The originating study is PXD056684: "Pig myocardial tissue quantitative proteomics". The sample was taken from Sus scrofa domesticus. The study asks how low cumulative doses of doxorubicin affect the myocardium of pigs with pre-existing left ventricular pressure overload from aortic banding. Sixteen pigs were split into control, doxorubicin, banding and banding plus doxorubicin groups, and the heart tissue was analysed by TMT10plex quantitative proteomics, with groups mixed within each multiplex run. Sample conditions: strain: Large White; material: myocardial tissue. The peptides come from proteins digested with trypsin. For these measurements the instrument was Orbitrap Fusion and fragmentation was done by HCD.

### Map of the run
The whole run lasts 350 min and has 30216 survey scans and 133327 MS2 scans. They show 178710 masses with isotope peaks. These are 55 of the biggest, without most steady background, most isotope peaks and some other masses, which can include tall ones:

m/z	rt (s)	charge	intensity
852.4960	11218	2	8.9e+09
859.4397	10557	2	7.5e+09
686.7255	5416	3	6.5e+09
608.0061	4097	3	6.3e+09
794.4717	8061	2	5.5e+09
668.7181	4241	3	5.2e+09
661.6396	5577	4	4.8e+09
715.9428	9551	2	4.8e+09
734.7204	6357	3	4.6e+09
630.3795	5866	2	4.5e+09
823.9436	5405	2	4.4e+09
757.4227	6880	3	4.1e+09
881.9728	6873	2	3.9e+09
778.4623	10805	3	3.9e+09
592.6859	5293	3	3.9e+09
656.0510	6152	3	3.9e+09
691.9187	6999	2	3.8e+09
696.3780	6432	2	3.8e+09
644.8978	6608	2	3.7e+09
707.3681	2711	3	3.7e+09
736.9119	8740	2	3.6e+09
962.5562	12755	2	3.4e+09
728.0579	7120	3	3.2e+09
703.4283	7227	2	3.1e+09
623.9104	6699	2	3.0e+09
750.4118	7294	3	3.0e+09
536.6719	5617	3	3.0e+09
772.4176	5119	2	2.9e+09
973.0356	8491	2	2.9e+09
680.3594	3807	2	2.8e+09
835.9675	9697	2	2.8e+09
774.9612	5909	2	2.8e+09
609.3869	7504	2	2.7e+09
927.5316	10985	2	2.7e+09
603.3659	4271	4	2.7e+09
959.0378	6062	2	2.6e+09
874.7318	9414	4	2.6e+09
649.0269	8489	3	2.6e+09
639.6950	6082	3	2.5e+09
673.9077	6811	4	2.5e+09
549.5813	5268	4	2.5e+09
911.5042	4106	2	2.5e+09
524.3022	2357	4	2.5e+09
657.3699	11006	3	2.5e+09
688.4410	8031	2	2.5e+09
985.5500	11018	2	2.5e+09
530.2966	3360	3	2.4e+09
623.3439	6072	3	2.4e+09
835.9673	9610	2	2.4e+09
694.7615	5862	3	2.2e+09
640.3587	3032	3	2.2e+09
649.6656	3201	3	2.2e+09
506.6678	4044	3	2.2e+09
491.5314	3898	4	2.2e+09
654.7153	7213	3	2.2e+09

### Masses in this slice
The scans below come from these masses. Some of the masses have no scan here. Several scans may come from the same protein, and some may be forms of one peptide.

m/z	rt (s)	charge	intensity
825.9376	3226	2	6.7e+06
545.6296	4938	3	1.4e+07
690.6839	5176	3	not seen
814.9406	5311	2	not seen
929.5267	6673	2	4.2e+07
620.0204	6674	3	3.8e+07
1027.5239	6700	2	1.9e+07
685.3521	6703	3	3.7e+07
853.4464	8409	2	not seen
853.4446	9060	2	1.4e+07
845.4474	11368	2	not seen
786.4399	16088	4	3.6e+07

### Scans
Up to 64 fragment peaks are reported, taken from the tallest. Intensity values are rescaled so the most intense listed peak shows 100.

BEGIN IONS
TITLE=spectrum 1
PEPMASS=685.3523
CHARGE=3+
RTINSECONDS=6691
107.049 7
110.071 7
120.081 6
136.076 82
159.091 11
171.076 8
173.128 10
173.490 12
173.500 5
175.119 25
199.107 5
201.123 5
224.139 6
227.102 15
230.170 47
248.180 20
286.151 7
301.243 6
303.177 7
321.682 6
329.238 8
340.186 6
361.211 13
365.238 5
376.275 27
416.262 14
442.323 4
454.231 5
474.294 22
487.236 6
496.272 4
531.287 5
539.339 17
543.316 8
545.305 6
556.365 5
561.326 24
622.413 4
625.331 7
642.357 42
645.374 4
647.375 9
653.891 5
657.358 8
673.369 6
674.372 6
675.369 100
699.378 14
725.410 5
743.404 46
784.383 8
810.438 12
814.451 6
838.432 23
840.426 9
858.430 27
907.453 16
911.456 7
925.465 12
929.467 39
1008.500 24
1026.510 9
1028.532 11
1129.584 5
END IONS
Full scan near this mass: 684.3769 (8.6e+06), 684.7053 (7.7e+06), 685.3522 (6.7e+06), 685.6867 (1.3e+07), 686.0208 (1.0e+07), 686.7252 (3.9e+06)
Suggested sequence: (+229.16)-MLSNYSTVADTPEIQR, probability 99%
Peaks accounted for: 675.369 (b4), 136.076 (immonium Y), 230.170 (cleaved tag), 743.404 (y6), 642.357 (y5), 929.467 (y8), 858.430 (y7), 175.119 (y1), 1008.500 (b7-H2O), 561.326 (b3), 838.432 (b5), 474.294 (b2), 907.453 (b6-H2O), 227.102 (int(PE)), 416.262 (y3), 361.211 (b1), 810.438 (a5), 925.465 (b6), 1028.532 (y9), 173.128 (int(LS-CO)), 1026.510 (b7), 647.375 (a4), 840.426 (y7-H2O), 657.358 (b4-H2O), 543.316 (b3-H2O), 911.456 (y8-H2O), 625.331 (y5-NH3), 286.151 (y2-NH3), 303.177 (y2), 545.305 (y4), 321.682 (y5++), 340.186 (int(PEI)), 201.123 (int(LS)), 199.107 (int(TP)), 1129.584 (y10)

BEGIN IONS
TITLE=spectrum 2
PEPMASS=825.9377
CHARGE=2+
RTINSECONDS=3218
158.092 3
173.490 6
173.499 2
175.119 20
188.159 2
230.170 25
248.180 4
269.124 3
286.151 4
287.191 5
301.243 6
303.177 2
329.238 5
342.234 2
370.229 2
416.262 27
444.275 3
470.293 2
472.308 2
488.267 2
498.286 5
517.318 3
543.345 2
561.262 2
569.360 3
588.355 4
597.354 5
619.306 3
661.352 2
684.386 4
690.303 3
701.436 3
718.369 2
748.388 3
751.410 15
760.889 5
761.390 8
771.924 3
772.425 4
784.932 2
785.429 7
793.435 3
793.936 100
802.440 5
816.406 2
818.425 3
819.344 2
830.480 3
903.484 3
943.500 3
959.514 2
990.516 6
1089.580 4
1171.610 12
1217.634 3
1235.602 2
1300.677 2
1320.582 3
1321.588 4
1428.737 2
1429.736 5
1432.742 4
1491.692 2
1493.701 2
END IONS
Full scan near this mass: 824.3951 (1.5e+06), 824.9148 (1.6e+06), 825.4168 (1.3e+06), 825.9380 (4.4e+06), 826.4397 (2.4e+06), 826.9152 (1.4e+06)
Suggested sequence: (+229.16)-GM(+15.99)QVSTGTLDIQR, probability 99%
Peaks accounted for: 793.936 (parent-CH4SO++), 416.262 (y3), 230.170 (cleaved tag), 175.119 (y1), 1171.610 (b10-CH4SO), 785.429 (b6-CH4SO), 990.516 (y9), 498.286 (b3-CH4SO), 287.191 (b1), 802.440 (y7), 597.354 (b4-CH4SO), 684.386 (b5-CH4SO), 286.151 (y2-NH3), 1089.580 (y10), 158.092 (y1-NH3), 943.500 (b8-CH4SO), 1217.634 (y11), 748.388 (b5), 903.484 (y8), 370.229 (b2-CH4SO), 303.177 (y2), 661.352 (b4), 1300.677 (y12-CH4SO), 1235.602 (b10)
Looks chimeric with: (+229.16)-VSTALEEEEQER, 2+, precursor 824.91. Ions: 517.318 (b3), 561.262 (y4), 588.355 (b4), 690.303 (y5), 701.436 (b5), 819.344 (y6), 830.480 (b6), 1320.582 (y11)

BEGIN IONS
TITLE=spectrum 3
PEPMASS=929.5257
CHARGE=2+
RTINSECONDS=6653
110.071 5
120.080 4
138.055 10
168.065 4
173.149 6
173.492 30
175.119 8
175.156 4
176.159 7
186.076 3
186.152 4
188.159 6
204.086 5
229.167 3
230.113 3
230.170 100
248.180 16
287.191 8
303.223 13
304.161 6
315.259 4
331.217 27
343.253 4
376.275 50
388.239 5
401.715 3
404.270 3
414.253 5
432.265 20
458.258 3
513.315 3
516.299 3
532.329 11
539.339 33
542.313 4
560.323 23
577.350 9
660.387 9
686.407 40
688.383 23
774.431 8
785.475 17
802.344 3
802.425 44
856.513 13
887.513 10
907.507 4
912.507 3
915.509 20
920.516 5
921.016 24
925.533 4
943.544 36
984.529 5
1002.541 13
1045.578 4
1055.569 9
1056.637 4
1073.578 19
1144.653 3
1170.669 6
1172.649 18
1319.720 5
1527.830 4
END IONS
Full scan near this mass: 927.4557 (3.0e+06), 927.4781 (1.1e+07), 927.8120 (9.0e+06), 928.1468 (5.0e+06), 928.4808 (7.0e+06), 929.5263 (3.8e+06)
Suggested sequence: (+229.16)-TTQQNISAVFYK(+229.16), probability 99%
Peaks accounted for: 230.170 (cleaved tag), 376.275 (y1), 802.425 (b5), 686.407 (y3), 943.544 (y6), 539.339 (y2), 331.217 (b1), 921.016 (parent-NH3++), 560.323 (b3), 688.383 (b4), 915.509 (b6), 432.265 (b2), 1073.578 (b8), 1172.649 (b9), 785.475 (y4), 1002.541 (b7), 856.513 (y5), 303.223 (a1), 532.329 (a3), 887.513 (a6), 660.387 (a4), 1055.569 (b8-H2O), 774.431 (a5), 1170.669 (y8), 920.516 (parent-H2O++), 1319.720 (b10), 414.253 (b2-H2O), 984.529 (b7-H2O), 120.080 (immonium F), 1056.637 (y7), 1045.578 (a8), 925.533 (y6-H2O), 542.313 (b3-H2O), 1527.830 (y11), 1144.653 (a9), 404.270 (a2), 230.113 (int(TQ))

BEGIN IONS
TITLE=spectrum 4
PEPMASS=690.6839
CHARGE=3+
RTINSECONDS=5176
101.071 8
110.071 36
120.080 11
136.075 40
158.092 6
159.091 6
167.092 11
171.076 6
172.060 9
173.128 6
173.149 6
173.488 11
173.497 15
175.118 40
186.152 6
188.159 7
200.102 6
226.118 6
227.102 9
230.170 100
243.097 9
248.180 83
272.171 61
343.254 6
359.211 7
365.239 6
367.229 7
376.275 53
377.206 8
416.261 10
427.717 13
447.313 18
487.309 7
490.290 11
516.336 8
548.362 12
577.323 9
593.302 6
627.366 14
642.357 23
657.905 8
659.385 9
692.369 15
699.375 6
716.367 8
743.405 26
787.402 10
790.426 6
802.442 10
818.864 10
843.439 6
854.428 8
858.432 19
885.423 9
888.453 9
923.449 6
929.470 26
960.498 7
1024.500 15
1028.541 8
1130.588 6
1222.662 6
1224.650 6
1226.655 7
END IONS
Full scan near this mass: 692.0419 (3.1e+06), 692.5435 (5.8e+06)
Against scan 1, the neutral mass is about 15.99 Da heavier. Shared peaks include that scan's y1, y3, y5, y6, y7, y8 and y9. Shifted by that mass: that scan's b1 to 377.206, b2 to 490.290, b3 to 577.323, b5 to 854.428.
Suggested sequence: (+229.16)-M(+15.99)LSNYSTVADTPEIQR, probability 99%
Peaks accounted for: 230.170 (cleaved tag), 136.075 (immonium Y), 175.118 (y1), 743.405 (y6), 929.470 (y8), 642.357 (y5), 858.432 (y7), 1024.500 (b7-H2O), 627.366 (b4-CH4SO), 490.290 (b2), 416.261 (y3), 577.323 (b3), 377.206 (b1), 1028.541 (y9), 101.071 (immonium Q), 854.428 (b5), 923.449 (b6-H2O), 158.092 (y1-NH3), 790.426 (b5-CH4SO)

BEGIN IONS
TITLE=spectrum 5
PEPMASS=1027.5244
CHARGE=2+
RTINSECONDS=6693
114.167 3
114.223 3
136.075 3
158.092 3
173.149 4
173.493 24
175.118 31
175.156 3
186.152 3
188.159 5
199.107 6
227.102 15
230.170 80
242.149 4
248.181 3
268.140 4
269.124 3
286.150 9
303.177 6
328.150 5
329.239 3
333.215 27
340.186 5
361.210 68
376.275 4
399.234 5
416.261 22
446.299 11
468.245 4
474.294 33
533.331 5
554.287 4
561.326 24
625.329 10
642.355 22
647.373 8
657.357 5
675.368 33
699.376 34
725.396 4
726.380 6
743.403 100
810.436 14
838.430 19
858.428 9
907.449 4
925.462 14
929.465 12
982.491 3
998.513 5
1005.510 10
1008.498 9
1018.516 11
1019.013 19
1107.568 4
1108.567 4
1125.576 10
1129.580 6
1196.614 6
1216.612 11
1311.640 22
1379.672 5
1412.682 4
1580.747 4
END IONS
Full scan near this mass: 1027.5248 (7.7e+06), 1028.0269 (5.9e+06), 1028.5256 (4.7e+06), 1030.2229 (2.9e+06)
Same neutral mass as scan 1, at another charge and at about the same time. Recurring here: scan 1's y1, y2, y3, y5, y6, y7, y8 and y10.
Suggested sequence: (+229.16)-MLSNYSTVADTPEIQR, probability 99%
Peaks accounted for: 743.403 (y6), 230.170 (cleaved tag), 361.210 (b1), 474.294 (b2), 675.368 (b4), 175.118 (y1), 333.215 (a1), 561.326 (b3), 642.355 (y5), 416.261 (y3), 1311.640 (b10), 838.430 (b5), 1019.013 (parent-NH3++), 227.102 (int(PE)), 925.462 (b6), 810.436 (a5), 929.465 (y8), 1216.612 (y11), 446.299 (a2), 1018.516 (parent-H2O++), 1125.576 (b8), 625.329 (y5-NH3), 1008.498 (b7-H2O), 858.428 (y7), 286.150 (y2-NH3), 647.373 (a4), 1196.614 (b9), 199.107 (int(TP)), 1129.580 (y10), 303.177 (y2), 726.380 (y6-NH3), 533.331 (a3), 328.150 (int(TPE)), 399.234 (y3-NH3), 340.186 (int(PEI)), 657.357 (b4-H2O), 1379.672 (y12), 468.245 (int(PEIQ)), 1108.567 (b8-H2O isotope), 1107.568 (b8-H2O), 242.149 (int(IQ)), 725.396 (y6-H2O), 1412.682 (b11), 907.449 (b6-H2O), 1580.747 (y14), 158.092 (y1-NH3), 136.075 (immonium Y)

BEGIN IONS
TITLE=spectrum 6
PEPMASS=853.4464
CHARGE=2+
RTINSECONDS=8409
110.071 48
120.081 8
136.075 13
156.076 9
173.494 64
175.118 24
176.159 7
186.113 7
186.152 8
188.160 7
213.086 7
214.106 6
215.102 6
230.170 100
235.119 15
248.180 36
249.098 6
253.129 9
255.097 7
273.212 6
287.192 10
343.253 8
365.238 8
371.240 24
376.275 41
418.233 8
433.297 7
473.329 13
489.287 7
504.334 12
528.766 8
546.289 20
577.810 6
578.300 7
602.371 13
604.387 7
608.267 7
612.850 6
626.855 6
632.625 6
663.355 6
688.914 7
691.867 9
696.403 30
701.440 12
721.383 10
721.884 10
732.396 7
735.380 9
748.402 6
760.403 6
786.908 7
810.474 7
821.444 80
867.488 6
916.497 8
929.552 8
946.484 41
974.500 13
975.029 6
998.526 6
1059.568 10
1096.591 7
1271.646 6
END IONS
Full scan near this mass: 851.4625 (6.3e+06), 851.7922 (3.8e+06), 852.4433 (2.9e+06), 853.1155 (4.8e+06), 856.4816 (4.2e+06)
Suggested sequence: (+229.16)-GMQVSVDIPDM(+15.99)LR, probability 99%
Peaks accounted for: 230.170 (cleaved tag), 821.444 (parent-CH4SO++), 946.484 (b7), 696.403 (y6-CH4SO), 371.240 (y3-CH4SO), 175.118 (y1), 546.289 (b3), 974.500 (y8), 1059.568 (b8), 287.192 (b1), 418.233 (b2), 732.396 (b5), 1096.591 (y10-CH4SO), 760.403 (y6), 1271.646 (b10)

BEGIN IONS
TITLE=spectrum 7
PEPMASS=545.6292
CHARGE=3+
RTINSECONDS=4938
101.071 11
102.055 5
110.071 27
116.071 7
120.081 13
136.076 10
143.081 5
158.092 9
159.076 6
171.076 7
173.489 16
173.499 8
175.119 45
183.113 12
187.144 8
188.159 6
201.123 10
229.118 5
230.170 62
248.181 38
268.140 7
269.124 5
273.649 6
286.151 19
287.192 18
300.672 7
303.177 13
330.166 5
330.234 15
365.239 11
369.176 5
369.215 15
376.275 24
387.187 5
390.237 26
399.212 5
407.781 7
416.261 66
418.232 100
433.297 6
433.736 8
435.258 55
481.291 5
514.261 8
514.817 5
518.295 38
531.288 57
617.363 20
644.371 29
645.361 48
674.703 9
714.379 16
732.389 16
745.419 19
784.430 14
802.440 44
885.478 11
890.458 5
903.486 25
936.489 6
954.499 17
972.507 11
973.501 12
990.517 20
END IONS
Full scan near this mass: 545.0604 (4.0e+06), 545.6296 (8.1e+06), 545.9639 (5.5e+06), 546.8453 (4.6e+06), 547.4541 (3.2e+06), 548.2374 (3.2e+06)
Compared with scan 2, this peptide measures about 16.00 Da lighter. Shared peaks include that scan's b1, y1, y2, y3, y7, y8 and y9. Moved by the same mass: that scan's b4 to 645.361, b5 to 732.389.
Suggested sequence: (+229.16)-GMQVSTGTLDIQR, probability 99%
Peaks accounted for: 418.232 (b2), 416.261 (y3), 230.170 (cleaved tag), 531.288 (y4), 645.361 (b4), 175.119 (y1), 802.440 (y7), 518.295 (a3), 644.371 (y5), 390.237 (a2), 903.486 (y8), 990.517 (y9), 617.363 (a4), 745.419 (y6), 286.151 (y2-NH3), 287.192 (b1), 714.379 (b5-H2O), 732.389 (b5), 784.430 (y7-H2O), 303.177 (y2), 973.501 (b8-H2O), 101.071 (immonium Q), 972.507 (y9-H2O), 885.478 (y8-H2O), 201.123 (int(LD-CO)), 158.092 (y1-NH3), 514.261 (y4-NH3), 159.076 (int(TG)), 229.118 (int(LD)), 890.458 (b7), 330.166 (int(TLD)), 387.187 (int(GTLD))

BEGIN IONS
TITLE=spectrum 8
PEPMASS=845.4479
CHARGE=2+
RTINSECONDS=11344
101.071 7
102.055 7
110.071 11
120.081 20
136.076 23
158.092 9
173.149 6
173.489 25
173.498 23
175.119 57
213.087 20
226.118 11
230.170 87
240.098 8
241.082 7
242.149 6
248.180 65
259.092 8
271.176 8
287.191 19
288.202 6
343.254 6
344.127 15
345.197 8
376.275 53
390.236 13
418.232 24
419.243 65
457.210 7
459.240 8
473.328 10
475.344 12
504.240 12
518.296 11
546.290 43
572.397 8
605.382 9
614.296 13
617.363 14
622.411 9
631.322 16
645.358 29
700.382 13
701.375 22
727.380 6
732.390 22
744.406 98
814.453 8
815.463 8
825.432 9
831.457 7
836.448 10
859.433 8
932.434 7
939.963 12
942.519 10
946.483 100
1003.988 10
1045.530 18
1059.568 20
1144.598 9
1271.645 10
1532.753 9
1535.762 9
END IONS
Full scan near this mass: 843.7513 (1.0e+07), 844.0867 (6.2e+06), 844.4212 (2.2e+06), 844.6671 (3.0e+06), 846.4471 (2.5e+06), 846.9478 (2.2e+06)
Compared with scan 6, the neutral mass is about 16.00 Da lighter. The peaks in common include scan 6's b1, b2, b3, b5, b7, b8, b10 and y1. Shifted by that mass: scan 6's y6 to 744.406.
Suggested sequence: (+229.16)-GMQVSVDIPDMLR, probability 99%
Peaks accounted for: 946.483 (b7), 744.406 (y6), 230.170 (cleaved tag), 419.243 (y3), 175.119 (y1), 546.290 (b3), 645.358 (b4), 418.232 (b2), 732.390 (b5), 1059.568 (b8), 213.087 (int(PD)), 287.191 (b1), 1045.530 (y9), 631.322 (y5), 344.127 (int(PDM)), 617.363 (a4), 614.296 (y5-NH3), 390.236 (a2), 518.296 (a3), 1271.645 (b10), 1144.598 (y10), 158.092 (y1-NH3), 859.433 (y7), 271.176 (y2-NH3), 831.457 (b6), 101.071 (immonium Q), 457.210 (int(IPDM)), 288.202 (y2), 727.380 (y6-NH3)

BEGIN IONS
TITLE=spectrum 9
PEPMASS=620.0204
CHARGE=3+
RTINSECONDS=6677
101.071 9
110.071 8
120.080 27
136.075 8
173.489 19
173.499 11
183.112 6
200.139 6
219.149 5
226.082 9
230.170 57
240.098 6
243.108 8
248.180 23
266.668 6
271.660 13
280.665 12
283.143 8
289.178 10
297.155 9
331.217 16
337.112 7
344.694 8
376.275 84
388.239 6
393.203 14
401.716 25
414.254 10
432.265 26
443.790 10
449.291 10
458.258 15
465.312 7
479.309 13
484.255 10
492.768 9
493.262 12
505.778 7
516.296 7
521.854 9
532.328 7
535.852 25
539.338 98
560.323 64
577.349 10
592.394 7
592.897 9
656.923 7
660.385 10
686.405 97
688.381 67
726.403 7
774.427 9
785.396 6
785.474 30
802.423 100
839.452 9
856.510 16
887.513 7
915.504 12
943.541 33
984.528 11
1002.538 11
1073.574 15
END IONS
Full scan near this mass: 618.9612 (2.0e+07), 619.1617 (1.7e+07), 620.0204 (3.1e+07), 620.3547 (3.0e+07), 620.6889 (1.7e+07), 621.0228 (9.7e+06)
The same neutral mass as scan 3, in a different charge state and at about the same time. Shared peaks include scan 3's b7, b8, y1, y2, y3, y4, y5 and y6.
Suggested sequence: (+229.16)-TTQQNISAVFYK(+229.16), probability 99%
Peaks accounted for: 802.423 (b5), 539.338 (y2), 686.405 (y3), 376.275 (y1), 688.381 (b4), 560.323 (b3), 230.170 (cleaved tag), 943.541 (y6), 785.474 (y4), 120.080 (immonium F), 432.265 (b2), 331.217 (b1), 856.510 (y5), 1073.574 (b8), 915.504 (b6), 1002.538 (b7), 984.528 (b7-H2O), 414.254 (b2-H2O), 660.385 (a4), 774.427 (a5), 101.071 (immonium Q), 136.075 (immonium Y), 243.108 (int(QN)), 887.513 (a6), 532.328 (a3), 785.396 (b5-NH3)

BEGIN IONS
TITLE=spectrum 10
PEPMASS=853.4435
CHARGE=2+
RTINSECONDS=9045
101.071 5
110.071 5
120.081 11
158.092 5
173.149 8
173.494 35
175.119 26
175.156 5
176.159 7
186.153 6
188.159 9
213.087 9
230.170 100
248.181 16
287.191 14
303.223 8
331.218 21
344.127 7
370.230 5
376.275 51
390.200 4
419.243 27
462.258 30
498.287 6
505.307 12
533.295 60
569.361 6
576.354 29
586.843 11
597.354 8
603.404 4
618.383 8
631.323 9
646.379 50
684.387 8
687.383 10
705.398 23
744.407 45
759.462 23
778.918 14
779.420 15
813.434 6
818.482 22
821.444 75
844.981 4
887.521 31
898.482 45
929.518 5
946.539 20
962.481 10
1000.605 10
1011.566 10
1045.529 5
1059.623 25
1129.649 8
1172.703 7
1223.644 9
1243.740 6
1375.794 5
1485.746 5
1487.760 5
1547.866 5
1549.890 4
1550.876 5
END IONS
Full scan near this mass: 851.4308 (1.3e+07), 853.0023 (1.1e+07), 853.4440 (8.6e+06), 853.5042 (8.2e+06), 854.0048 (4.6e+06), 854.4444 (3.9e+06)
Against scan 8, the neutral mass is about 15.99 Da heavier. Shared peaks include scan 8's b1, y1, y3, y5, y6 and y9. Moved by the same mass: that scan's b7 to 962.481.
Suggested sequence: (+229.16)-GM(+15.99)QVSVDIPDMLR, probability 90%
Peaks accounted for: 230.170 (cleaved tag), 821.444 (parent-CH4SO++), 898.482 (b7-CH4SO), 744.407 (y6), 419.243 (y3), 175.119 (y1), 287.191 (b1), 1011.566 (b8-CH4SO), 962.481 (b7), 631.323 (y5), 1223.644 (b10-CH4SO), 684.387 (b5-CH4SO), 597.354 (b4-CH4SO), 498.287 (b3-CH4SO), 1045.529 (y9), 370.230 (b2-CH4SO), 158.092 (y1-NH3), 101.071 (immonium Q)
Looks chimeric with: (+229.16)-TMAILQIEAEK(+229.16), 2+, precursor 853.00. Ions: 376.275 (y1), 462.258 (b2), 533.295 (b3), 576.354 (y3), 646.379 (b4), 705.398 (y4), 759.462 (b5), 818.482 (y5), 887.521 (b6), 946.539 (y6), 1000.605 (b7), 1059.623 (y7), 1129.649 (b8), 1172.703 (y8), 1243.740 (y9)

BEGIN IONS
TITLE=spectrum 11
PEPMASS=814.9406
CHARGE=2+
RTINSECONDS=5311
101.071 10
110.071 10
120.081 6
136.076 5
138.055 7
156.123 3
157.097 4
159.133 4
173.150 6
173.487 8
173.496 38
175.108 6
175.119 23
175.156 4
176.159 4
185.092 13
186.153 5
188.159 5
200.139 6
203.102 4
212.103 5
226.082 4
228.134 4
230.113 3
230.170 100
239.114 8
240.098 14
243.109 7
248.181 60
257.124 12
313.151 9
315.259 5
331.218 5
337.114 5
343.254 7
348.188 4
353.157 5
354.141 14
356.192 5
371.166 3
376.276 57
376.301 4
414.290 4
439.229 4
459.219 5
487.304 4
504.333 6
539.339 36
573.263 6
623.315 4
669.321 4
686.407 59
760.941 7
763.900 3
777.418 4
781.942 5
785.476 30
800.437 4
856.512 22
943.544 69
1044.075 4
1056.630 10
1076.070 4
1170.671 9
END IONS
Against scan 3, this peptide measures about 229.17 Da lighter. Recurring here: that scan's y1, y2, y3, y4, y5, y6, y7 and y8. Shifted by that mass: scan 3's b4 to 459.219, b5 to 573.263.
Suggested sequence: TTQQNISAVFYK(+229.16), probability 90%
Peaks accounted for: 230.170 (cleaved tag), 943.544 (y6), 686.407 (y3), 376.276 (y1), 539.339 (y2), 785.476 (y4), 856.512 (y5), 185.092 (b2-H2O), 257.124 (int(QQ)), 101.071 (immonium Q), 1056.630 (y7), 1170.671 (y8), 313.151 (b3-H2O), 243.109 (int(QN)), 175.108 (a2), 120.081 (immonium F), 573.263 (b5), 200.139 (int(NI-CO)), 136.076 (immonium Y), 459.219 (b4), 356.192 (int(QNI)), 212.103 (int(TQ-H2O)), 669.321 (b6-NH3), 228.134 (int(NI)), 203.102 (b2), 230.113 (int(TQ)), 371.166 (int(QQN))

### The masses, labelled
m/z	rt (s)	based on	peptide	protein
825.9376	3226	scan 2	(+229.16)-GM(+15.99)QVSTGTLDIQR	Nebulette isoform 1 (A0A480EV78)
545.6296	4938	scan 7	(+229.16)-GMQVSTGTLDIQR	Nebulette isoform 1 (A0A480EV78)
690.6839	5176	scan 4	(+229.16)-M(+15.99)LSNYSTVADTPEIQR	Nebulette isoform 1 (A0A480EV78)
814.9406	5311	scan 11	TTQQNISAVFYK(+229.16)	Nebulette isoform 1 (A0A480EV78)
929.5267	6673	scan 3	(+229.16)-TTQQNISAVFYK(+229.16)	Nebulette isoform 1 (A0A480EV78)
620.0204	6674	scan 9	(+229.16)-TTQQNISAVFYK(+229.16)	Nebulette isoform 1 (A0A480EV78)
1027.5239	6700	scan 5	(+229.16)-MLSNYSTVADTPEIQR	Nebulette isoform 1 (A0A480EV78)
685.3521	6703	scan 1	(+229.16)-MLSNYSTVADTPEIQR	Nebulette isoform 1 (A0A480EV78)
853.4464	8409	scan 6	(+229.16)-GMQVSVDIPDM(+15.99)LR	Nebulette isoform 1 (A0A480EV78)
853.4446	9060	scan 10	(+229.16)-GM(+15.99)QVSVDIPDMLR	Nebulette isoform 1 (A0A480EV78)
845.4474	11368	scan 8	(+229.16)-GMQVSVDIPDMLR	Nebulette isoform 1 (A0A480EV78)
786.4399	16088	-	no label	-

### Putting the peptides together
- Scans 1, 2, 3, 4, 5, 6, 7, 8, 9, 10 and 11: 4 peptides of Nebulette isoform 1 (A0A480EV78). These scans cover residues 497-509, 534-546, 566-581 and 584-595 of its 1013 residues.